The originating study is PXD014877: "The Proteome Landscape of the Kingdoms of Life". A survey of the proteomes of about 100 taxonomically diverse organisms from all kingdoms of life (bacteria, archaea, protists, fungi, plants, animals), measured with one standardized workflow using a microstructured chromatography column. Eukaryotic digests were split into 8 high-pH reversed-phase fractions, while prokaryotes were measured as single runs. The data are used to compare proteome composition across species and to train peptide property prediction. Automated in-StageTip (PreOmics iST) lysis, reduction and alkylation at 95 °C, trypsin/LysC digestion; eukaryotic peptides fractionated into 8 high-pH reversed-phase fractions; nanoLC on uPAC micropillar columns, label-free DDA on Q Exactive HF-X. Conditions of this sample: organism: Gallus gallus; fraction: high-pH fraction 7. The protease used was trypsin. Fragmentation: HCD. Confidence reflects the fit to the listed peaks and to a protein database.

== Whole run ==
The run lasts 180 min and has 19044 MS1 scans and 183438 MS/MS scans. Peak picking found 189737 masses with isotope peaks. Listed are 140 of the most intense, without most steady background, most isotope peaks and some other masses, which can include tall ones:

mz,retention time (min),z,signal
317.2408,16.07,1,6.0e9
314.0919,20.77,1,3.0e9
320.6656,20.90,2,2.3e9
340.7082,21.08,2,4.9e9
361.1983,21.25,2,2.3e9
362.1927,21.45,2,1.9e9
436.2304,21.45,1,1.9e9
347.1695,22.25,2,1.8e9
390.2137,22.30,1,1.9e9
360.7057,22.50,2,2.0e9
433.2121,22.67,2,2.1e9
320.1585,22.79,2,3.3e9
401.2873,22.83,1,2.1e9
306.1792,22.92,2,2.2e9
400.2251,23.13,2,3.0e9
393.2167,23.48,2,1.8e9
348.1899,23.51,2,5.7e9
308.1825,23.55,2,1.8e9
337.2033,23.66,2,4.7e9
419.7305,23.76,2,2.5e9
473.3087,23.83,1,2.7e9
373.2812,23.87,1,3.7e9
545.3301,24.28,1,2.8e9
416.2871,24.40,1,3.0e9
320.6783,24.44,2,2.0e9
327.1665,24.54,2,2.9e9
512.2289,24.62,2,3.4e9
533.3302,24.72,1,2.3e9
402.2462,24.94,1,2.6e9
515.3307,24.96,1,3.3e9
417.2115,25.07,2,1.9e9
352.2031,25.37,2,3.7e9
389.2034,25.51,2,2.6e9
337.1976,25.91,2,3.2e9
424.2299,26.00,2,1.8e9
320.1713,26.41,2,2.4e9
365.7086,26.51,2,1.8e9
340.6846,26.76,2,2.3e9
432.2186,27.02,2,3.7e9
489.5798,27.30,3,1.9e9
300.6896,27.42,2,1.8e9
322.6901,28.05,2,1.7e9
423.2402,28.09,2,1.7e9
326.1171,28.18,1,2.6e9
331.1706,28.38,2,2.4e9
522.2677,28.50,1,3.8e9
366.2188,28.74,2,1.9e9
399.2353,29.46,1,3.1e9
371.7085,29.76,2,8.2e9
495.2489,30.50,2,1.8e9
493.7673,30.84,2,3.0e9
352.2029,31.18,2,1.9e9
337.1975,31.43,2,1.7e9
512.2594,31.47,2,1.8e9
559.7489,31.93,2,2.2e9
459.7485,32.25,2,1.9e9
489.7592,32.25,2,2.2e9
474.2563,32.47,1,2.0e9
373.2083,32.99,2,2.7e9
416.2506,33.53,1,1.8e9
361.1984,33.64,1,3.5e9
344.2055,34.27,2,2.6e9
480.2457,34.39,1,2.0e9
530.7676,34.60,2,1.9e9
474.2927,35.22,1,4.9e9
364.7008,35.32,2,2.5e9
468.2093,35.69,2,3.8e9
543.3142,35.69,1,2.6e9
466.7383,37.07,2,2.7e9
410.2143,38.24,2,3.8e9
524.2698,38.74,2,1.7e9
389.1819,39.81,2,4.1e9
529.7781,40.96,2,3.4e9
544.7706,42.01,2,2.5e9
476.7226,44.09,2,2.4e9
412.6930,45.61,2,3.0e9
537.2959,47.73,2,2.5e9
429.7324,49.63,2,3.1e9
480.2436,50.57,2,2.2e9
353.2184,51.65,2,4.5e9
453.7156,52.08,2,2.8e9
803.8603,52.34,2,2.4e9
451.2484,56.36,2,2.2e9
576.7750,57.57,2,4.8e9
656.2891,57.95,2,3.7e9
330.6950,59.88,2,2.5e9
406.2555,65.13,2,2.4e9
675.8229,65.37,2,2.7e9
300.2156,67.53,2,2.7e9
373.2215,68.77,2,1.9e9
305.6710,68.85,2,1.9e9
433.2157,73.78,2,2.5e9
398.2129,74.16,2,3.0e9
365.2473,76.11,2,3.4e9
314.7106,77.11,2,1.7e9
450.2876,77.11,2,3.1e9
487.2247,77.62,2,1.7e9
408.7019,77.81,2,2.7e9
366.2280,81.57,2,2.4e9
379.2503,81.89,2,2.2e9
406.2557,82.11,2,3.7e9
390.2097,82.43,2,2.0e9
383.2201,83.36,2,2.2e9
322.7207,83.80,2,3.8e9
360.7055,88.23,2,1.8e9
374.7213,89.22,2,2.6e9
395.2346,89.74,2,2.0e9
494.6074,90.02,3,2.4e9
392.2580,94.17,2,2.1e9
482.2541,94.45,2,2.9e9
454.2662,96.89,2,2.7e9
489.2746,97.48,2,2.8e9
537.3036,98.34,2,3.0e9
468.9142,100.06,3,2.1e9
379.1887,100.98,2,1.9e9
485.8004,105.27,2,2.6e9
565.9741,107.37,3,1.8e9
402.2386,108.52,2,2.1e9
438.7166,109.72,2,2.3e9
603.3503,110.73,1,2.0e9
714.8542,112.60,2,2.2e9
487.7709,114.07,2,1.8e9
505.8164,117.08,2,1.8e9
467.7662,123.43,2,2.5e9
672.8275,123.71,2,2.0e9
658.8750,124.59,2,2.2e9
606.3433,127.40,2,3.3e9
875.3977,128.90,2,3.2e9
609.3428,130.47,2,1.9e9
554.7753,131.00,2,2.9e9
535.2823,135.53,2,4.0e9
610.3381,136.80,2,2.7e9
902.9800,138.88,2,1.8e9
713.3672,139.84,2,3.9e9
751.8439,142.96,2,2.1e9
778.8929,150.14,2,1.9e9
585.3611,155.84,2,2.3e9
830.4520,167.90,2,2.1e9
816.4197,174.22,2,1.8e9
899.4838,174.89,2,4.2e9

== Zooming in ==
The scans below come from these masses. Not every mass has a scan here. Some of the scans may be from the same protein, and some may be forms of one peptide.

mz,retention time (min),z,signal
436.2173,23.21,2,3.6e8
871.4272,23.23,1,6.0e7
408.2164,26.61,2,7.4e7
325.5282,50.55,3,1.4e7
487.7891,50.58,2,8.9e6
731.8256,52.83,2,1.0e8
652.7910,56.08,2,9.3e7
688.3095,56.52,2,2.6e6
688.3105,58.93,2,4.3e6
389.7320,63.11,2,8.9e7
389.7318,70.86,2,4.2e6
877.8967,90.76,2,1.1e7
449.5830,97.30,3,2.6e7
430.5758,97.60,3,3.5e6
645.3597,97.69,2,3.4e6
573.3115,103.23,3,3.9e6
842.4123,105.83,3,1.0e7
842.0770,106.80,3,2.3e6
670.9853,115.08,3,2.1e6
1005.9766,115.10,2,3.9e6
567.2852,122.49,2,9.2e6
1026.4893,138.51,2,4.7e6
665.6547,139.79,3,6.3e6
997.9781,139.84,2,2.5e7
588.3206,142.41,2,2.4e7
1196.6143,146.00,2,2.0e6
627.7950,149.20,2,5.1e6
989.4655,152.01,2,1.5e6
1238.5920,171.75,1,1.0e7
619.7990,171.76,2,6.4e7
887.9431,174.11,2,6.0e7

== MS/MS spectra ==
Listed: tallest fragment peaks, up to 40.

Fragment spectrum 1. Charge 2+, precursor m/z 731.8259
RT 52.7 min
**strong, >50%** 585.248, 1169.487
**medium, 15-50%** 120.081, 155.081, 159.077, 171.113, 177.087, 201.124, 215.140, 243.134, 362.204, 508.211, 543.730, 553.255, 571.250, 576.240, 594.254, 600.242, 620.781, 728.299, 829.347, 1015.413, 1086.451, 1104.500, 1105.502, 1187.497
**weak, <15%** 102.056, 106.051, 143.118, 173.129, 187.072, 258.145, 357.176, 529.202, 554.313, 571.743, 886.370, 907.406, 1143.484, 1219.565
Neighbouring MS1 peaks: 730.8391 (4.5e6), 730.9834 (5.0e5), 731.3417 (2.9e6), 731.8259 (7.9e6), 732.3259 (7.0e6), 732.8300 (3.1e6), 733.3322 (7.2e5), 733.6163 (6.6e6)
Ion assignments:
- 106.051: y1
- 177.087: y2
- 529.202: b4
- 600.242: b5
- 728.299: b6
- 829.347: b7
- 886.370: b8
- 1015.413: b9
- 508.211: b9^2+
- 1086.451: b10
- 543.730: b10^2+
- 1187.497: b11
- 594.254: b11^2+
- 159.077: y2-18
- 258.145: y3-18
- 1169.487: b11-18
- 585.248: b11-18^2+
- 143.118: int(VA-28)
- 171.113: int(VA)
- 173.129: int(TV-28)
- 187.072: int(GE)
- 201.124: int(TV)
- 102.056: immonium E
- 120.081: immonium F
Peptide call: FDEHAQTGEATVAS
Match confidence: firm, 99%
Alternative assignments: -
Source protein: Phosphoglycerate kinase (PGK, P51903)

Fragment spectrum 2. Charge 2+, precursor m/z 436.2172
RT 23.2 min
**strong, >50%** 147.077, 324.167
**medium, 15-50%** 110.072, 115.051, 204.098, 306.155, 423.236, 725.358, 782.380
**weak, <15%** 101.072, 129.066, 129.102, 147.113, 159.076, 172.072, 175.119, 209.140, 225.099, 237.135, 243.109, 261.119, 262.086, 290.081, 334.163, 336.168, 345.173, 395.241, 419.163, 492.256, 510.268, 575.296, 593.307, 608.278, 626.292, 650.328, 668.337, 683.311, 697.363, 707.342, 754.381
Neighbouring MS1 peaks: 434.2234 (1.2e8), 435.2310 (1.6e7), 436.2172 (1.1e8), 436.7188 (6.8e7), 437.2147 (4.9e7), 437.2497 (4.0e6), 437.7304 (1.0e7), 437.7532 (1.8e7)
Ion assignments:
- 147.077: y2
- 204.098: y3
- 261.119: y4
- 324.167: b3
- 423.236: b4
- 510.268: b5
- 668.337: b7
- 725.358: b8
- 782.380: b9
- 129.066: y2-18
- 243.109: y4-18
- 334.163: y8-18^2+
- 492.256: b5-18
- 593.307: b6-18
- 650.328: b7-18
- 707.342: b8-18
- 395.241: a4
- 697.363: a8
- 754.381: a9
- 115.051: int(GG)
- 159.076: int(TG)
- 172.072: int(GGG)
- 209.140: int(HV-28)
- 225.099: int(SH)
- 237.135: int(HV)
- 110.072: immonium H
Peptide call: VSHVSTGGGA
Match confidence: firm, 99%
Alternative assignments: -
Source protein: Phosphoglycerate kinase (PGK, P51903) (or a close relative)

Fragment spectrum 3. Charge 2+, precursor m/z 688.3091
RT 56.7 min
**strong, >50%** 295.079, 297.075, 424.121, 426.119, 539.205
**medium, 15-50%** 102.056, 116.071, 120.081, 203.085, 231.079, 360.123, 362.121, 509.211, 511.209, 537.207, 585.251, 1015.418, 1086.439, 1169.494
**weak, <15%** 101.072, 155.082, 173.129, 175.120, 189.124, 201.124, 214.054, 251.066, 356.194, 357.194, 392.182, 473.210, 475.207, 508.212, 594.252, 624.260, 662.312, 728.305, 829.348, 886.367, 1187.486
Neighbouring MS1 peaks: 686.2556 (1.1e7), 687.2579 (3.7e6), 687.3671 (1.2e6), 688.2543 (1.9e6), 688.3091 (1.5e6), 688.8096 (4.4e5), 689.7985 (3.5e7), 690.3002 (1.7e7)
Compared with scan 1, this peptide measures about 87.03 Da lighter. The peaks in common include that scan's b6, b7, b8, b9, b9^2+, b10, b11 and b11^2+.
Ion assignments:
- 189.124: y2
- 728.305: b6
- 829.348: b7
- 886.367: b8
- 1015.418: b9
- 508.212: b9^2+
- 1086.439: b10
- 1187.486: b11
- 594.252: b11^2+
- 1169.494: b11-18
- 585.251: b11-18^2+
- 101.072: immonium Q
- 102.056: immonium E
- 120.081: immonium F
Peptide call: FDEHAQTGEATVA
Match confidence: firm, 99%
Alternative assignments: -
Source protein: Phosphoglycerate kinase (PGK, P51903)

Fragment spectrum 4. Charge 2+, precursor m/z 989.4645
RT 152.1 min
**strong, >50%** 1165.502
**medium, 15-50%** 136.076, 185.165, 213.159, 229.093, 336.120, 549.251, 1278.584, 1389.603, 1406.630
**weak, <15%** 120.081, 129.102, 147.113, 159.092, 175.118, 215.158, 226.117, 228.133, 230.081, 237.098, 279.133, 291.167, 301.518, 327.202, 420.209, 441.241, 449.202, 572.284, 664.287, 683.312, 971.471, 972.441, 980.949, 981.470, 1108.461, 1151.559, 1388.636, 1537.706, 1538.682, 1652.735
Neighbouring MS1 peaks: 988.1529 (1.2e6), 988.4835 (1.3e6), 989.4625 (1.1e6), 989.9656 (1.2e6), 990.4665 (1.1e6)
Ion assignments:
- 147.113: y1
- 291.167: y3
- 420.209: y4
- 549.251: y5
- 664.287: y6
- 1165.502: y11
- 1278.584: y12
- 1406.630: y13
- 213.159: b2
- 327.202: b3
- 441.241: b4
- 572.284: b5
- 129.102: y1-18
- 1388.636: y13-18
- 1389.603: y13-17
- 683.312: b6-17
- 185.165: a2
- 980.949: parent-17^2+
- 228.133: int(LN)
- 229.093: int(NN)
- 120.081: immonium F
Peptide call: VLNNMQIGN[Ammonia-loss]SLFDEEGSK
Match confidence: fair, 70%
Alternative assignments: something unlisted, speculative, 30%
Source protein: Phosphoglycerate kinase (PGK, P51903), if the peptide is right

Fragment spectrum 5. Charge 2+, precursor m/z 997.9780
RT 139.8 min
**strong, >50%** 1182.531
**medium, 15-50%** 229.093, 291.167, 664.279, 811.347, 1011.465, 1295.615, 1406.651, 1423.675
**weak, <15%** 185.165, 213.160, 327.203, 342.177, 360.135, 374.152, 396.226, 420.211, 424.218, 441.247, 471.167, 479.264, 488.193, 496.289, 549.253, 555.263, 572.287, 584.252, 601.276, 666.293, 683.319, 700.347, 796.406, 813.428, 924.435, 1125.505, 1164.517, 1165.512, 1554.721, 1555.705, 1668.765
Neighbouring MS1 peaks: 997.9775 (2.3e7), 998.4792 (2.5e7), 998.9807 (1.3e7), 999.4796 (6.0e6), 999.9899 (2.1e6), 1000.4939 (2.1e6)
Ion assignments:
- 291.167: y3
- 420.211: y4
- 549.253: y5
- 664.279: y6
- 811.347: y7
- 924.435: y8
- 1011.465: y9
- 1125.505: y10
- 1182.531: y11
- 1295.615: y12
- 1423.675: y13
- 1554.721: y14
- 1668.765: y15
- 213.160: b2
- 327.203: b3
- 441.247: b4
- 572.287: b5
- 700.347: b6
- 813.428: b7
- 1164.517: y11-18
- 1165.512: y11-17
- 1406.651: y13-17
- 424.218: b4-17
- 555.263: b5-17
- 683.319: b6-17
- 796.406: b7-17
- 185.165: a2
- 229.093: int(NN)
- 342.177: int(LNN)
- 360.135: int(NNM)
- 374.152: int(NMQ)
- 488.193: int(NNMQ)
Peptide call: VLNNMQIGNSLFDEEGSK
Match confidence: firm, 99%
Alternative assignments: -
Source protein: Phosphoglycerate kinase (PGK, P51903)

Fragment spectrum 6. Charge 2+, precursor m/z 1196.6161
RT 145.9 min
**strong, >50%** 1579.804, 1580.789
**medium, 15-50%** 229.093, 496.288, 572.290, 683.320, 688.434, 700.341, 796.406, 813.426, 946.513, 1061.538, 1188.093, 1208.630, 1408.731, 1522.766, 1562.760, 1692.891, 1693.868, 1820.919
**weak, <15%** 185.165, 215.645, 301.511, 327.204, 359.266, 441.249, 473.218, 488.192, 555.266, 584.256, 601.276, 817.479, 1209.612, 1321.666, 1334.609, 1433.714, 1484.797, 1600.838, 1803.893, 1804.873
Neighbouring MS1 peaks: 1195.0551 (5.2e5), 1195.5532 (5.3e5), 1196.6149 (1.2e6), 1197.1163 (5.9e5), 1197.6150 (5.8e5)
Compared with scan 5, this peptide measures about 397.28 Da heavier. Recurring here: that scan's b3, b4, b5, b6 and b7. Moved by the same mass: that scan's y3 to 688.434 (y6 here), y4 to 817.479 (y7 here), y5 to 946.513 (y8 here), y6 to 1061.538 (y9 here), y7 to 1208.630 (y10 here).
Ion assignments:
- 359.266: y3
- 688.434: y6
- 817.479: y7
- 946.513: y8
- 1061.538: y9
- 1208.630: y10
- 1408.731: y12
- 1522.766: y13
- 1579.804: y14
- 1692.891: y15
- 1820.919: y16
- 327.204: b3
- 441.249: b4
- 572.290: b5
- 700.341: b6
- 813.426: b7
- 1562.760: y14-17
- 1803.893: y16-17
- 555.266: b5-17
- 683.320: b6-17
- 796.406: b7-17
- 185.165: a2
- 1188.093: parent-17^2+
- 229.093: int(NN)
- 473.218: int(LNNM)
- 488.192: int(NNMQ)
Peptide call: VLNNMQIGNSLFDEEGSK[Carbamidomethyl]IVK
Match confidence: fair, 70%
Alternative assignments: something unlisted, speculative, 30%
Source protein: Phosphoglycerate kinase (PGK, P51903), if the peptide is right

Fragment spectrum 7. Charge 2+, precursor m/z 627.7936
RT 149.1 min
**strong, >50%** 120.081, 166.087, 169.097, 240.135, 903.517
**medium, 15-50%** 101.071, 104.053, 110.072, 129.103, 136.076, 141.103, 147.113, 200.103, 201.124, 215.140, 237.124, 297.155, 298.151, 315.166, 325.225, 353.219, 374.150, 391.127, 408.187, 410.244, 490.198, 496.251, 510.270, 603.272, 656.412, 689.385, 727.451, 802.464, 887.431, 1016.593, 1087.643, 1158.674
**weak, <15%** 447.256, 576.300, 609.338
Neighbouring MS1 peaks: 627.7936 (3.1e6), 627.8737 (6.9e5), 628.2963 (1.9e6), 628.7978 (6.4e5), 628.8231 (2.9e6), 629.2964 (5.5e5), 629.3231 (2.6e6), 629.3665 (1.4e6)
Ion assignments:
- 166.087: y1
- 237.124: y2
- 490.198: b4
- 887.431: b9
- 315.166: a3
- 391.127: int(NEM[Oxidation])
- 104.053: immonium M
- 120.081: immonium F
Peptide call: VNEM[Oxidation]IIGGGMAF
Match confidence: good, 85%
Alternative assignments: something unlisted, speculative, 15%
Source protein: Phosphoglycerate kinase (PGK, P51903) (or a close relative)

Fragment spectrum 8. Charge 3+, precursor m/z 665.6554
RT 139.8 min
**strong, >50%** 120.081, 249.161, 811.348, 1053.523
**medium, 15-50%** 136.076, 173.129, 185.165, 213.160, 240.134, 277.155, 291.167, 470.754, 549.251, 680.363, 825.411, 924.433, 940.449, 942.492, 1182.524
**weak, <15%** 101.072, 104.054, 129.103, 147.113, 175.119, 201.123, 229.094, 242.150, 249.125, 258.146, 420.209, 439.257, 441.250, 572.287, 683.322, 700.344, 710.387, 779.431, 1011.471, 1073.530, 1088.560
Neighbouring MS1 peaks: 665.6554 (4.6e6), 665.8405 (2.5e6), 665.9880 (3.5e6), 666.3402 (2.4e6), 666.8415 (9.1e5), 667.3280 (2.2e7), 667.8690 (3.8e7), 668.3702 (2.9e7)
The same neutral mass as scan 5, in a different charge state and at about the same time. Shared peaks include that scan's b6, y3, y4, y5, y7, y8, y9 and y11.
Ion assignments:
- 147.113: y1
- 291.167: y3
- 420.209: y4
- 549.251: y5
- 811.348: y7
- 924.433: y8
- 1011.471: y9
- 1182.524: y11
- 213.160: b2
- 441.250: b4
- 572.287: b5
- 700.344: b6
- 129.103: y1-18
- 683.322: b6-17
- 1053.523: b10-18
- 185.165: a2
- 173.129: int(SL-28)
- 201.123: int(SL)
- 229.094: int(NN)
- 242.150: int(QI)
- 101.072: immonium Q
- 104.054: immonium M
- 120.081: immonium F
Peptide call: VLNNMQIGNSLFDEEGSK
Match confidence: firm, 99%
Alternative assignments: -
Source protein: Phosphoglycerate kinase (PGK, P51903)

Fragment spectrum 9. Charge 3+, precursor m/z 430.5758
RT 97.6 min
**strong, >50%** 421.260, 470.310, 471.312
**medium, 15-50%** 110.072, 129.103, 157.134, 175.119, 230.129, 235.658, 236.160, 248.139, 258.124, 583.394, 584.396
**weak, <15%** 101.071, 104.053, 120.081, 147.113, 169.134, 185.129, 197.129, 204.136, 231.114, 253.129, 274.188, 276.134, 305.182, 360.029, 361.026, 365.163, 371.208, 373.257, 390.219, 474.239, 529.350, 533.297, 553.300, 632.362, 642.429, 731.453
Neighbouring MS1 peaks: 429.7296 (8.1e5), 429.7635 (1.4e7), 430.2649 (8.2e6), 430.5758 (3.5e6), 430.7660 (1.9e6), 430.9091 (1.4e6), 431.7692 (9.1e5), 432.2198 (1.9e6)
Ion assignments:
- 147.113: y1
- 204.136: y2
- 305.182: y3
- 533.297: y5
- 632.362: y6
- 553.300: y10^2+
- 185.129: b2
- 129.103: y1-18
- 421.260: y8-18^2+
- 157.134: a2
- 474.239: int(MDKV)
- 104.053: immonium M
Peptide call: ALMDKVVEVTGK
Match confidence: firm, 99%
Alternative assignments: -
Source protein: Phosphoglycerate kinase (PGK, P51903)

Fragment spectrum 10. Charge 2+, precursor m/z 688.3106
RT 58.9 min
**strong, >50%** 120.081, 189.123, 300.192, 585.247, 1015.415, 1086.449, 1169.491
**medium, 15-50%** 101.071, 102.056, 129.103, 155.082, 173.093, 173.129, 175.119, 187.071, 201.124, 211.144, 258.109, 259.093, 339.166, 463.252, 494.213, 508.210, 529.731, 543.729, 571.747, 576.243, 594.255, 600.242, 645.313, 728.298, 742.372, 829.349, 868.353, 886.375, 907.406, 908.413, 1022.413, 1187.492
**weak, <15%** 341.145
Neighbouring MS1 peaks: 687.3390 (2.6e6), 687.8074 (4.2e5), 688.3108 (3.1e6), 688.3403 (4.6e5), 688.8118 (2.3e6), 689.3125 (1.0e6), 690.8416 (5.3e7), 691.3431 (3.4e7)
Same precursor as scan 3, but 2 min later. The peaks in common include that scan's b7, b8, b9, b9^2+, b10, b11, b11^2+ and y2.
Ion assignments:
- 189.123: y2
- 600.242: b5
- 728.298: b6
- 829.349: b7
- 886.375: b8
- 1015.415: b9
- 508.210: b9^2+
- 1086.449: b10
- 543.729: b10^2+
- 1187.492: b11
- 594.255: b11^2+
- 868.353: b8-18
- 1169.491: b11-18
- 585.247: b11-18^2+
- 155.082: int(AT-18)
- 173.093: int(AT)
- 173.129: int(TV-28)
- 187.071: int(GE)
- 201.124: int(TV)
- 258.109: int(GEA)
- 101.071: immonium Q
- 102.056: immonium E
- 120.081: immonium F
Peptide call: FDEHAQTGEATVA
Match confidence: firm, 99%
Alternative assignments: -
Source protein: Phosphoglycerate kinase (PGK, P51903)

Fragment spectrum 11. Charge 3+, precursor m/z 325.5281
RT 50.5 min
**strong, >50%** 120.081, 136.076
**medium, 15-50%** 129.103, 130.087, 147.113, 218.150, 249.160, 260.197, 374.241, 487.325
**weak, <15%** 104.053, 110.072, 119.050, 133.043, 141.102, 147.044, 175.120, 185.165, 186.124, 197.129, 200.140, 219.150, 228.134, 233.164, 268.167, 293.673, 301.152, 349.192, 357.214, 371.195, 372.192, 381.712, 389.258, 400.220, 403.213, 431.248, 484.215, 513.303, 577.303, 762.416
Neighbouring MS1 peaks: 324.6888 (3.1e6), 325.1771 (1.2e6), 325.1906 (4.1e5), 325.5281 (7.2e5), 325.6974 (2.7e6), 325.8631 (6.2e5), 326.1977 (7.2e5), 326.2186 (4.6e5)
Ion assignments:
- 147.113: y1
- 218.150: y2
- 349.192: y3
- 577.303: y5
- 762.416: y6
- 381.712: y6^2+
- 431.248: y7^2+
- 513.303: b4
- 129.103: y1-18
- 130.087: y1-17
- 200.140: y2-18
- 185.165: a2
- 400.220: int(VK[Carbamidomethyl]D)
- 104.053: immonium M
Peptide call: IVK[Carbamidomethyl]DLMAK
Match confidence: tentative, 55%
Alternative assignments: IVK[Carbamidomethyl]DIMAK, speculative, 20%; something unlisted, speculative, 25%
I/L variants: identical fragment masses.
Source protein: Phosphoglycerate kinase (PGK, P51903) (or a close relative), if the peptide is right

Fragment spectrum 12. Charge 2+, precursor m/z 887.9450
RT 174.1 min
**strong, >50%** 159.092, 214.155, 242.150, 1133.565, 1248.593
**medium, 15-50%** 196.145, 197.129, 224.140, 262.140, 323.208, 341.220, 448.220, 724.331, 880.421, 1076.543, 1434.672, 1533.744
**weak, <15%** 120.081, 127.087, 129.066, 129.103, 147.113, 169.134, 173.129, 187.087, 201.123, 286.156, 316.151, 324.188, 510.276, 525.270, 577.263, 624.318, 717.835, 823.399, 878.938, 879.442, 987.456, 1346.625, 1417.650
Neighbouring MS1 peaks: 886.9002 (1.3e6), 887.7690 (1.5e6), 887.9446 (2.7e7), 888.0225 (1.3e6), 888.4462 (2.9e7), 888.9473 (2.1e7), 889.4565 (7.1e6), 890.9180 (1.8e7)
Ion assignments:
- 147.113: y1
- 262.140: y2
- 448.220: y3
- 577.263: y4
- 724.331: y5
- 823.399: y6
- 880.421: y7
- 1076.543: y9
- 1133.565: y10
- 1248.593: y11
- 1434.672: y12
- 717.835: y12^2+
- 1533.744: y13
- 242.150: b2
- 341.220: b3
- 129.103: y1-18
- 1417.650: y12-17
- 224.140: b2-18
- 323.208: b3-18
- 324.188: b3-17
- 510.276: b4-17
- 624.318: b5-18
- 214.155: a2
- 878.938: parent-18^2+
- 169.134: int(PV-28)
- 197.129: int(PV)
- 286.156: int(VW)
- 120.081: immonium F
- 159.092: immonium W
- 879.442: parent-18^2+ isotope
Peptide call: QIVWN[Deamidated]GPVGVFEWDK
Match confidence: firm, 99%
Alternative assignments: -
Source protein: Phosphoglycerate kinase (PGK, P51903)

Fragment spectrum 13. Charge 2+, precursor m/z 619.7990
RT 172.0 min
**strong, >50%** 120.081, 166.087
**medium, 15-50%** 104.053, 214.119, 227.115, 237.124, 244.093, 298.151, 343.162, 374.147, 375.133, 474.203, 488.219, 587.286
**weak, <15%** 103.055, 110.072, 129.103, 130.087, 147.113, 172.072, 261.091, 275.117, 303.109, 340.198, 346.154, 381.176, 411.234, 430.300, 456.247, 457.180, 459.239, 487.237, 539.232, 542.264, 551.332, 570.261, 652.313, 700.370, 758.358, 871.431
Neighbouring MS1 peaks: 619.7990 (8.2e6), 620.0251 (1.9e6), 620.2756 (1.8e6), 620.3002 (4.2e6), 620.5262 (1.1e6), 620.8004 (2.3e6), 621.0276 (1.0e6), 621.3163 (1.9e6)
Compared with scan 7, this peptide measures about 15.99 Da lighter. Shared peaks include that scan's y1 and y2. Moved by the same mass: scan 7's b4 to 474.203, b9 to 871.431.
Ion assignments:
- 166.087: y1
- 237.124: y2
- 539.232: y6
- 652.313: y7
- 214.119: b2
- 343.162: b3
- 474.203: b4
- 587.286: b5
- 700.370: b6
- 871.431: b9
- 457.180: b4-17
- 570.261: b5-17
- 172.072: int(GGG)
- 244.093: int(NE)
- 261.091: int(EM)
- 375.133: int(NEM)
- 488.219: int(NEMI)
- 104.053: immonium M
- 120.081: immonium F
Peptide call: VNEMIIGGGMAF
Match confidence: firm, 99%
Alternative assignments: -
Source protein: Phosphoglycerate kinase (PGK, P51903) (or a close relative)

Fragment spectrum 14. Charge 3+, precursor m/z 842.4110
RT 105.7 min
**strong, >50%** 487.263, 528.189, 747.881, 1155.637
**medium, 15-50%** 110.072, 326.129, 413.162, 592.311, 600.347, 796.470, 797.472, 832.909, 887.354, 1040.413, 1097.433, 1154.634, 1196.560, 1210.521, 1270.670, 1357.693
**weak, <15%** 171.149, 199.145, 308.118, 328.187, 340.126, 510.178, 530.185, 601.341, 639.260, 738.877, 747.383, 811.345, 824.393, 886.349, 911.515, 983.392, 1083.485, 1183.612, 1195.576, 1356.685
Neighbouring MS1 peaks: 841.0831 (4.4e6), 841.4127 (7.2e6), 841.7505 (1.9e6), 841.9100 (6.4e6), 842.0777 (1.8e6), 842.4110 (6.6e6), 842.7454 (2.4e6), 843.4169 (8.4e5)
Ion assignments:
- 639.260: y5
- 811.345: y7
- 983.392: y9
- 1040.413: y10
- 1097.433: y11
- 1210.521: y12
- 199.145: b2
- 328.187: b3
- 171.149: a2
Peptide call: VVEVTGK[Carboxymethyl]GC[Carbamidomethyl]ITIIGGGDTATC[Carbamidomethyl]C[Carbamidomethyl]AK
Match confidence: speculative, 35%
Alternative assignments: something unlisted, fair, 65%
Source protein: Phosphoglycerate kinase (PGK, P51903), if the peptide is right

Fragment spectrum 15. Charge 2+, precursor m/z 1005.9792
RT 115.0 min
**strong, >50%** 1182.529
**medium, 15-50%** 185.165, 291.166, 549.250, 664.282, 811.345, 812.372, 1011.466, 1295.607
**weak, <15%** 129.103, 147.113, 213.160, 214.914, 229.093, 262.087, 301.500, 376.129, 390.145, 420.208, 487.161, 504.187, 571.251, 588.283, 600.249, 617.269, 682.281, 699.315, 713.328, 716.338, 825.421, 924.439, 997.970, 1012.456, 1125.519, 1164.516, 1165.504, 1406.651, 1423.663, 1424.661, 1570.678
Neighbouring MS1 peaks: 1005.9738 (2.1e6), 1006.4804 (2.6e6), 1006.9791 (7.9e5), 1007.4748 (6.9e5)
Compared with scan 8, the neutral mass is about 16.00 Da heavier. Recurring here: that scan's y1, y3, y4, y5, y7, y8, y9 and y11. Shifted by that mass: that scan's b5 to 588.283, b6 to 716.338.
Ion assignments:
- 147.113: y1
- 291.166: y3
- 420.208: y4
- 549.250: y5
- 664.282: y6
- 811.345: y7
- 924.439: y8
- 1011.466: y9
- 1125.519: y10
- 1182.529: y11
- 1295.607: y12
- 1423.663: y13
- 1570.678: y14
- 213.160: b2
- 588.283: b5
- 716.338: b6
- 129.103: y1-18
- 1164.516: y11-18
- 1165.504: y11-17
- 1406.651: y13-17
- 571.251: b5-17
- 699.315: b6-17
- 185.165: a2
- 229.093: int(NN)
- 262.087: int(NM[Oxidation])
- 376.129: int(NNM[Oxidation])
- 390.145: int(NM[Oxidation]Q)
- 504.187: int(NNM[Oxidation]Q)
- 1424.661: y13 isotope
Peptide call: VLNNM[Oxidation]QIGNSLFDEEGSK
Match confidence: firm, 99%
Alternative assignments: -
Source protein: Phosphoglycerate kinase (PGK, P51903)

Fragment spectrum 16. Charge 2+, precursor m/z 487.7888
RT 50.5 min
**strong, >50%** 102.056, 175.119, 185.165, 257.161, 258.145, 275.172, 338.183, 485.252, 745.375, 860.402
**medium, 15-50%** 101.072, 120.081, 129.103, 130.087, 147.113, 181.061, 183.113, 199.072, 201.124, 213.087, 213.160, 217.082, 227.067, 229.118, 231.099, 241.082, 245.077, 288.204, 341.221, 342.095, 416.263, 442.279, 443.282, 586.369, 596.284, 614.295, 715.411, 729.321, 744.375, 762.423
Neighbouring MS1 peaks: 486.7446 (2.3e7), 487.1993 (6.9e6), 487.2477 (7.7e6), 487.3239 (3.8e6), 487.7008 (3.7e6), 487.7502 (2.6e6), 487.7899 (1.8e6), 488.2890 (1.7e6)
Ion assignments: none made
Peptide call: none found

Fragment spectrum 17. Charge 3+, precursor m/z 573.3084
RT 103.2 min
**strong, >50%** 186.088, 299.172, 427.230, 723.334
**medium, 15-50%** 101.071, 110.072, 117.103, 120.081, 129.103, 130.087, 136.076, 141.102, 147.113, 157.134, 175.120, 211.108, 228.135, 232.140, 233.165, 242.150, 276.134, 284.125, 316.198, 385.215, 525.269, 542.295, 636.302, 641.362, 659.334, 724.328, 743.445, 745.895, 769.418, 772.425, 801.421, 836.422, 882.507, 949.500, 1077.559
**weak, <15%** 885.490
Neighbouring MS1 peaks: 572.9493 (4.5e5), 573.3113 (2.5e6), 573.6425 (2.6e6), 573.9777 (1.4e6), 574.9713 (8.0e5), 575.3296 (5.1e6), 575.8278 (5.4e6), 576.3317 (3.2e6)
Ion assignments:
- 147.113: y1
- 636.302: y5
- 723.334: y6
- 836.422: y7
- 949.500: y8
- 1077.559: y9
- 745.895: y12^2+
- 228.135: b2
- 641.362: b5
- 769.418: b6
- 385.215: b6^2+
- 882.507: b7
- 129.103: y1-18
- 130.087: y1-17
- 659.334: y6-64
- 772.425: y7-64
- 801.421: y13-17^2+
- 211.108: b2-17
- 542.295: int(QDK[Carbamidomethyl]I)
- 101.071: immonium Q
Peptide call: VQDK[Carbamidomethyl]IQLISNM[Oxidation]LDK
Match confidence: fair, 70%
Alternative assignments: something unlisted, speculative, 30%
Source protein: Phosphoglycerate kinase (PGK, P51903), if the peptide is right

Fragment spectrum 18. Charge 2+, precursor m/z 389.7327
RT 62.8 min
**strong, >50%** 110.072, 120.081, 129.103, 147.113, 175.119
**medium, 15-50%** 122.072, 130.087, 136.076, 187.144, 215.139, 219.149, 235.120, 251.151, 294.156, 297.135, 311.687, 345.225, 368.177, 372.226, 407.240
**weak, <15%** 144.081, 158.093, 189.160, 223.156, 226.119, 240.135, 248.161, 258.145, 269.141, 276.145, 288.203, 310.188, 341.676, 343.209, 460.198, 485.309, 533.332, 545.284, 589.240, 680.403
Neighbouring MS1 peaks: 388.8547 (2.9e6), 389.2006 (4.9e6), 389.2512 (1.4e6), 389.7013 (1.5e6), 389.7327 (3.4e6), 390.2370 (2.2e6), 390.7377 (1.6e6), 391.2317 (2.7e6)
Ion assignments:
- 147.113: y1
- 372.226: y3
- 485.309: y4
- 311.687: y5^2+
- 294.156: b3
- 407.240: b4
- 130.087: y1-17
- 258.145: y2-17
- 276.145: b3-18
- 129.103: a2
- 223.156: int(HL-28)
- 226.119: int(PQ)
- 251.151: int(HL)
- 110.072: immonium H
Peptide call: GVHLPQK
Match confidence: good, 95%
Alternative assignments: -
Source protein: Phosphoglycerate kinase (PGK, P51903)

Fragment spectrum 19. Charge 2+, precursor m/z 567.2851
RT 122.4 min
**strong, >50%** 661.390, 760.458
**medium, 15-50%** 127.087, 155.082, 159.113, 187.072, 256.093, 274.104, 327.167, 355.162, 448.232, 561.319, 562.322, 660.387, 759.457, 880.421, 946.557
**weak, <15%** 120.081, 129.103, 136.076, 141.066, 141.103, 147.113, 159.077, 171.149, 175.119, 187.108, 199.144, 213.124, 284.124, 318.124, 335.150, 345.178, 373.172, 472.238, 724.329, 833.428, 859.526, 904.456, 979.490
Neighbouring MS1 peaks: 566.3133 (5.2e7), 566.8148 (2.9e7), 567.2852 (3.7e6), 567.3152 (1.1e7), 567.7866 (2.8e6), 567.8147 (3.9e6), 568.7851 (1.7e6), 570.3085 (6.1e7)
Against scan 12, the neutral mass is about 641.32 Da lighter. The peaks in common include that scan's y1, y5 and y7.
Ion assignments:
- 147.113: y1
- 724.329: y5
- 880.421: y7
- 979.490: y8
- 155.082: b2
- 129.103: y1-18
- 127.087: a2
- 120.081: immonium F
Peptide call: GPVGVFEWDK
Match confidence: fair, 80%
Alternative assignments: something unlisted, speculative, 20%
Source protein: Phosphoglycerate kinase (PGK, P51903), if the peptide is right

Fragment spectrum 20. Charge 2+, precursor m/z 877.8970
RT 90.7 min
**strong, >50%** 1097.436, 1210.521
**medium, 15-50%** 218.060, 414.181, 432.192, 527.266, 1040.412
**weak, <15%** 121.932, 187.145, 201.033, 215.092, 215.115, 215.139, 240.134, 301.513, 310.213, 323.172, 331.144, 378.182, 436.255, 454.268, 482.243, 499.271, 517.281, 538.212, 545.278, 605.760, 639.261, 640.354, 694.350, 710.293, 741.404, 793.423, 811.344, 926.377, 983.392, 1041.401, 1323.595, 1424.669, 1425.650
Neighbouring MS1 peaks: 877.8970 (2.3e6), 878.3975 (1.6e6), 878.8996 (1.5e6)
Ion assignments:
- 378.182: y3
- 538.212: y4
- 639.261: y5
- 710.293: y6
- 811.344: y7
- 926.377: y8
- 983.392: y9
- 1040.412: y10
- 1097.436: y11
- 1210.521: y12
- 605.760: y12^2+
- 1323.595: y13
- 1424.669: y14
- 218.060: b2
- 331.144: b3
- 432.192: b4
- 545.278: b5
- 414.181: b4-18
- 527.266: b5-18
- 640.354: b6-18
- 517.281: a5
- 187.145: int(IT-28)
- 215.139: int(IT)
Peptide call: GC[Carbamidomethyl]ITIIGGGDTATC[Carbamidomethyl]C[Carbamidomethyl]AK
Match confidence: firm, 99%
Alternative assignments: -
Source protein: Phosphoglycerate kinase (PGK, P51903) (or a close relative)

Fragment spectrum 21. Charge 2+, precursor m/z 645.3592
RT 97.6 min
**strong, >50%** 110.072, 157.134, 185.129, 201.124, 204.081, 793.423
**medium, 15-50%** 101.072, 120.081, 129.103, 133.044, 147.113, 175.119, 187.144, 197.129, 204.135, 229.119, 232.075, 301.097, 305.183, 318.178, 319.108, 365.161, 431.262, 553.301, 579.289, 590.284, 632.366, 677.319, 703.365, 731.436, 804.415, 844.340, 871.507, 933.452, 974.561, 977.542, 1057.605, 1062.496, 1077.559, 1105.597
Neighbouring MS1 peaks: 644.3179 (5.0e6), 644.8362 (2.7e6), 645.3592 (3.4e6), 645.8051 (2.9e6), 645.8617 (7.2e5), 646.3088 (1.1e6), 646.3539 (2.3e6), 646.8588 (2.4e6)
The same neutral mass as scan 9, at another charge and at about the same time. The peaks in common include that scan's b2, y1, y2, y3, y6 and y10^2+.
Ion assignments:
- 147.113: y1
- 204.135: y2
- 305.183: y3
- 632.366: y6
- 731.436: y7
- 974.561: y9
- 1105.597: y10
- 553.301: y10^2+
- 185.129: b2
- 129.103: y1-18
- 157.134: a2
Peptide call: ALMDKVVEVTGK
Match confidence: firm, 99%
Alternative assignments: -
Source protein: Phosphoglycerate kinase (PGK, P51903)
Another precursor seems to contribute: C[Carbamidomethyl]ASVAQQLLNGK (2+, m/z 644.84): b2 232.075, y3 318.178, b3 319.108, y4 431.262, y8 871.507, y10 1057.605

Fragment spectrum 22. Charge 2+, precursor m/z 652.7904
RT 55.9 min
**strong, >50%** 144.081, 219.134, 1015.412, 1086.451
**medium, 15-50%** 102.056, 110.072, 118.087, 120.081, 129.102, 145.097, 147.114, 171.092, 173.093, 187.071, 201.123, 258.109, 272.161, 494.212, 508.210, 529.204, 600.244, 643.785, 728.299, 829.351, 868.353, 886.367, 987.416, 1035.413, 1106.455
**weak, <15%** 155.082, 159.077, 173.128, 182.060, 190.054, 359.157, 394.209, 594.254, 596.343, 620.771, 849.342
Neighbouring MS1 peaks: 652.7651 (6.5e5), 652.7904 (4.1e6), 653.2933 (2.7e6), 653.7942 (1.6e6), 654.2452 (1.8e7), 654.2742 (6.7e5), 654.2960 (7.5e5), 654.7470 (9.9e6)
Relative to scan 3, the neutral mass is about 71.04 Da lighter. Recurring here: that scan's b6, b7, b8, b9, b9^2+, b10 and b11^2+. Moved by the same mass: scan 3's y2 to 118.087 (y1 here).
Ion assignments:
- 118.087: y1
- 219.134: y2
- 529.204: b4
- 600.244: b5
- 728.299: b6
- 829.351: b7
- 886.367: b8
- 1015.412: b9
- 508.210: b9^2+
- 1086.451: b10
- 594.254: b11^2+
- 201.123: y2-18
- 272.161: y3-18
- 868.353: b8-18
- 987.416: a9
- 643.785: parent-18^2+
- 145.097: int(AT-28)
- 155.082: int(AT-18)
- 159.077: int(TG)
- 173.093: int(AT)
- 187.071: int(GE)
- 258.109: int(GEA)
- 359.157: int(TGEA)
- 102.056: immonium E
- 110.072: immonium H
- 120.081: immonium F
Peptide call: FDEHAQTGEATV
Match confidence: firm, 99%
Alternative assignments: -
Source protein: Phosphoglycerate kinase (PGK, P51903)

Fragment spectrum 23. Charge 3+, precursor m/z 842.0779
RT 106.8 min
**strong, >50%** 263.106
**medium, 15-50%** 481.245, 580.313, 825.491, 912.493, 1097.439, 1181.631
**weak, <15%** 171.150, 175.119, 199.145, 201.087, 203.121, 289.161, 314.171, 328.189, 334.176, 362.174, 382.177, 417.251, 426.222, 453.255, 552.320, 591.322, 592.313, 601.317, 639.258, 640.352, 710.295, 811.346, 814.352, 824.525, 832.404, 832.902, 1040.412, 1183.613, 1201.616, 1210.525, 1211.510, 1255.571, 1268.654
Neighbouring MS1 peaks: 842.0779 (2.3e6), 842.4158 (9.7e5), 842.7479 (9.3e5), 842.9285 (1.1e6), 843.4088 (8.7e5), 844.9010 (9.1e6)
Ion assignments:
- 639.258: y5
- 710.295: y6
- 811.346: y7
- 1040.412: y10
- 1097.439: y11
- 1210.525: y12
- 199.145: b2
- 328.189: b3
- 1201.616: b11
- 601.317: b11^2+
- 1183.613: b11-18
- 592.313: b11-18^2+
- 171.150: a2
Peptide call: VVEVTGK[Carbamidomethyl]GC[Carbamidomethyl]ITIIGGGDTATC[Carbamidomethyl]C[Carbamidomethyl]AK
Match confidence: speculative, 35%
Alternative assignments: something unlisted, fair, 65%
Source protein: Phosphoglycerate kinase (PGK, P51903), if the peptide is right

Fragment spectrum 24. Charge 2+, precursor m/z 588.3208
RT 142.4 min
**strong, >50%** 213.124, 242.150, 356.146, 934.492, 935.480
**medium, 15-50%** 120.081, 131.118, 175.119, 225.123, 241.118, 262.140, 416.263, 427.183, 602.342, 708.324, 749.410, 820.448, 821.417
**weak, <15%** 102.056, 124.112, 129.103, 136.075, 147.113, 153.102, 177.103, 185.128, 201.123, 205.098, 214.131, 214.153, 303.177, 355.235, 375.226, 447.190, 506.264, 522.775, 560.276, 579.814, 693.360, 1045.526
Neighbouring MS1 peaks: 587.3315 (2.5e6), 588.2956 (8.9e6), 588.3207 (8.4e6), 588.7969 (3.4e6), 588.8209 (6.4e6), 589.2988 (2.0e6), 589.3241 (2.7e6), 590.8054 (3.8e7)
Ion assignments:
- 147.113: y1
- 262.140: y2
- 375.226: y3
- 506.264: y4
- 708.324: y6
- 934.492: y8
- 242.150: b2
- 355.235: b3
- 129.103: y1-18
- 1045.526: y9-17
- 522.775: y9-18^2+
- 225.123: b2-17
- 214.153: a2
- 579.814: parent-17^2+
- 447.190: int(ISN[Deamidated]M)
Peptide call: IQLISN[Deamidated]MLDK
Match confidence: firm, 98%
Alternative assignments: -
Source protein: Phosphoglycerate kinase (PGK, P51903) (or a close relative)

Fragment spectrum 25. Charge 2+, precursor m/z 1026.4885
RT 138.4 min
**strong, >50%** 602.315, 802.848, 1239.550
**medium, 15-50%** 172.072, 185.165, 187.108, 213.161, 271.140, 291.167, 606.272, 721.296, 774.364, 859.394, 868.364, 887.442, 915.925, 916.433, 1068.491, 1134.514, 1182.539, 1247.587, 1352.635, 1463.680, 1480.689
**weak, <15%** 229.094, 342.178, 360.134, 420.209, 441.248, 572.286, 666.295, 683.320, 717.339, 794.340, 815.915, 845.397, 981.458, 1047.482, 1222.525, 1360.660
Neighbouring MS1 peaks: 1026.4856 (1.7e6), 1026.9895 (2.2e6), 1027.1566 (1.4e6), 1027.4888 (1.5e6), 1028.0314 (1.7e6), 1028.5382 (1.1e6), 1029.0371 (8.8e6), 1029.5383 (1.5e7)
Compared with scan 8, this peptide measures about 57.02 Da heavier. The peaks in common include that scan's b2, b4, b5, y3 and y4. Moved by the same mass: scan 8's y5 to 606.272, y7 to 868.364, y8 to 981.458, y9 to 1068.491, y11 to 1239.550.
Ion assignments:
- 291.167: y3
- 420.209: y4
- 606.272: y5
- 721.296: y6
- 868.364: y7
- 981.458: y8
- 1068.491: y9
- 1182.539: y10
- 1239.550: y11
- 1352.635: y12
- 1480.689: y13
- 213.161: b2
- 441.248: b4
- 572.286: b5
- 1222.525: y11-17
- 1463.680: y13-17
- 683.320: b6-17
- 185.165: a2
- 172.072: int(GN)
- 229.094: int(NN)
- 342.178: int(LNN)
- 360.134: int(NNM)
Peptide call: VLNNMQIGNSLFDE[Carbamidomethyl]EGSK
Match confidence: fair, 70%
Alternative assignments: something unlisted, speculative, 30%
Source protein: Phosphoglycerate kinase (PGK, P51903), if the peptide is right

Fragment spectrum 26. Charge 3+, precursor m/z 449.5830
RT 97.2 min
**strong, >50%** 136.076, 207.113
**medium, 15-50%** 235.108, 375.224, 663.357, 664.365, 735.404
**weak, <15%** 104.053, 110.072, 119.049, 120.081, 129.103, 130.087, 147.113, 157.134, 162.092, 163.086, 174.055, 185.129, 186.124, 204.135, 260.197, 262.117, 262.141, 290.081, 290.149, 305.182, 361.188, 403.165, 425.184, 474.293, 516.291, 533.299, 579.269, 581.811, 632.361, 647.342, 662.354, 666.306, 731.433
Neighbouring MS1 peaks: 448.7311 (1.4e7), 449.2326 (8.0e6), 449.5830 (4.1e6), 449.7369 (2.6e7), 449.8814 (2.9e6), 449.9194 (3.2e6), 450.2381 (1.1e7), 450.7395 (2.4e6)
Ion assignments:
- 147.113: y1
- 204.135: y2
- 305.182: y3
- 533.299: y5
- 632.361: y6
- 731.433: y7
- 516.291: y9^2+
- 581.811: y10^2+
- 185.129: b2
- 129.103: y1-18
- 130.087: y1-17
- 186.124: y2-18
- 157.134: a2
- 104.053: immonium M
Peptide call: ALMDK[Carbamidomethyl]VVEVTGK
Match confidence: speculative, 35%
Alternative assignments: something unlisted, fair, 65%
Source protein: Phosphoglycerate kinase (PGK, P51903), if the peptide is right

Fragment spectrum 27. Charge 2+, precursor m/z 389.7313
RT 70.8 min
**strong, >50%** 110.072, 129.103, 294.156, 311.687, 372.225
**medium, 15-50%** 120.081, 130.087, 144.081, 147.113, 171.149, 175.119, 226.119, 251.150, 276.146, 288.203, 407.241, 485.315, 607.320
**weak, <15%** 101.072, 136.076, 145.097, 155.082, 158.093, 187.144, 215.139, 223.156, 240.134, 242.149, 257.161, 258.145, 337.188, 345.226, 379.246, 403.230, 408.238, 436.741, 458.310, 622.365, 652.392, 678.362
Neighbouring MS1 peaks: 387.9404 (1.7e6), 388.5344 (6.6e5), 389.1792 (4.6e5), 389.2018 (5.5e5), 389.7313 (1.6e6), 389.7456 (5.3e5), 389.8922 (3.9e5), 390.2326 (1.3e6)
The same precursor as scan 18, but 8 min later. The peaks in common include that scan's b3, b4, y1, y3 and y5^2+.
Ion assignments:
- 147.113: y1
- 372.225: y3
- 622.365: y5
- 311.687: y5^2+
- 294.156: b3
- 407.241: b4
- 130.087: y1-17
- 257.161: y2-18
- 258.145: y2-17
- 276.146: b3-18
- 129.103: a2
- 379.246: a4
- 223.156: int(HL-28)
- 226.119: int(PQ)
- 251.150: int(HL)
- 101.072: immonium Q
- 110.072: immonium H
Peptide call: GVHLPQK
Match confidence: good, 95%
Alternative assignments: -
Source protein: Phosphoglycerate kinase (PGK, P51903)

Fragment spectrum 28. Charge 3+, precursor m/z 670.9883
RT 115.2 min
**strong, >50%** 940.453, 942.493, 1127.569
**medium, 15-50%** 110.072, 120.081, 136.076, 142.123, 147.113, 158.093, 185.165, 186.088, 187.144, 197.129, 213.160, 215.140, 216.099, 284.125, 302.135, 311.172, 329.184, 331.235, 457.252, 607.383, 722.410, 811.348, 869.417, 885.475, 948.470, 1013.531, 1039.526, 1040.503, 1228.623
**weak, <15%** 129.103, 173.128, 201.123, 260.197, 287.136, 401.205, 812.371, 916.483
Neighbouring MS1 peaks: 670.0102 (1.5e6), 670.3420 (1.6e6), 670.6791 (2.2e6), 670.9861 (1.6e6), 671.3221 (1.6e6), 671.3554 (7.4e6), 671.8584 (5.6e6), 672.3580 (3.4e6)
Same neutral mass as scan 15, at another charge and at about the same time. Shared peaks include scan 15's b2, y1 and y7.
Ion assignments:
- 147.113: y1
- 811.348: y7
- 213.160: b2
- 129.103: y1-18
- 869.417: b8-17
- 185.165: a2
- 120.081: immonium F
Peptide call: VLNNM[Oxidation]QIGNSLFDEEGSK
Match confidence: tentative, 60%
Alternative assignments: something unlisted, tentative, 40%
Source protein: Phosphoglycerate kinase (PGK, P51903), if the peptide is right
Another precursor seems to contribute: LTNAGYDYLALK (2+, m/z 671.36): b2 215.140, y2 260.197, b3 329.184, y3 331.235, y5 607.383, y6 722.410, y7 885.475, y8 942.493, y9 1013.531, y10 1127.569, y11 1228.623

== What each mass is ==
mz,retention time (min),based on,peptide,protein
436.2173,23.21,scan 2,VSHVSTGGGA,PGK (or a close relative)
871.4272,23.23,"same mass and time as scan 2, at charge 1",VSHVSTGGGA,PGK (or a close relative)
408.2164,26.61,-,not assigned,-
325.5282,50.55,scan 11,IVK[Carbamidomethyl]DLMAK (uncertain),"PGK (or a close relative), if the peptide is right"
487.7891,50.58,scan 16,not assigned,-
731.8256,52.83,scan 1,FDEHAQTGEATVAS,PGK
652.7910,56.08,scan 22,FDEHAQTGEATV,PGK
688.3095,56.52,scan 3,FDEHAQTGEATVA,PGK
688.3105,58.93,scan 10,FDEHAQTGEATVA,PGK
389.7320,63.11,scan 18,GVHLPQK,PGK
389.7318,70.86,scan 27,GVHLPQK,PGK
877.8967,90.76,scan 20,GC[Carbamidomethyl]ITIIGGGDTATC[Carbamidomethyl]C[Carbamidomethyl]AK,PGK (or a close relative)
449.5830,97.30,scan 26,ALMDK[Carbamidomethyl]VVEVTGK (only a guess),"PGK, if the peptide is right"
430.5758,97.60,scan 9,ALMDKVVEVTGK,PGK
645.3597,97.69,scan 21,ALMDKVVEVTGK,PGK
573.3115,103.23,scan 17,VQDK[Carbamidomethyl]IQLISNM[Oxidation]LDK (uncertain),"PGK, if the peptide is right"
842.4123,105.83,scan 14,VVEVTGK[Carboxymethyl]GC[Carbamidomethyl]ITIIGGGDTATC[Carbamidomethyl]C[Carbamidomethyl]AK (only a guess),"PGK, if the peptide is right"
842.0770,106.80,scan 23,VVEVTGK[Carbamidomethyl]GC[Carbamidomethyl]ITIIGGGDTATC[Carbamidomethyl]C[Carbamidomethyl]AK (only a guess),"PGK, if the peptide is right"
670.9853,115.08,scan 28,VLNNM[Oxidation]QIGNSLFDEEGSK (uncertain),"PGK, if the peptide is right"
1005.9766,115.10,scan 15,VLNNM[Oxidation]QIGNSLFDEEGSK,PGK
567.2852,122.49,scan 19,GPVGVFEWDK (uncertain),"PGK, if the peptide is right"
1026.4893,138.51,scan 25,VLNNMQIGNSLFDE[Carbamidomethyl]EGSK (uncertain),"PGK, if the peptide is right"
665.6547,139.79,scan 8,VLNNMQIGNSLFDEEGSK,PGK
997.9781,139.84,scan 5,VLNNMQIGNSLFDEEGSK,PGK
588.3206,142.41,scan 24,IQLISN[Deamidated]MLDK,PGK (or a close relative)
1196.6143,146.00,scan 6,VLNNMQIGNSLFDEEGSK[Carbamidomethyl]IVK (uncertain),"PGK, if the peptide is right"
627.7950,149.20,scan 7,VNEM[Oxidation]IIGGGMAF,PGK (or a close relative)
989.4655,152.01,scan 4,VLNNMQIGN[Ammonia-loss]SLFDEEGSK (uncertain),"PGK, if the peptide is right"
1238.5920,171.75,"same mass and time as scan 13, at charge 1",VNEMIIGGGMAF,PGK (or a close relative)
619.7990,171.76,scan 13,VNEMIIGGGMAF,PGK (or a close relative)
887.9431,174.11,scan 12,QIVWN[Deamidated]GPVGVFEWDK,PGK

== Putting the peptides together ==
- Scans 1, 2, 3, 5, 7, 8, 9, 10, 12, 13, 15, 18, 20, 21, 22, 24 and 27: 11 peptides of Phosphoglycerate kinase (PGK, P51903). These scans cover residues 178-184, 221-242, 247-264, 292-305, 333-347, 354-382 and 389-398 of its 417 residues. 4 of the peptides could also come from a close relative. Scans 4, 6, 11, 14, 17, 19, 23, 25, 26 and 28 may belong here too.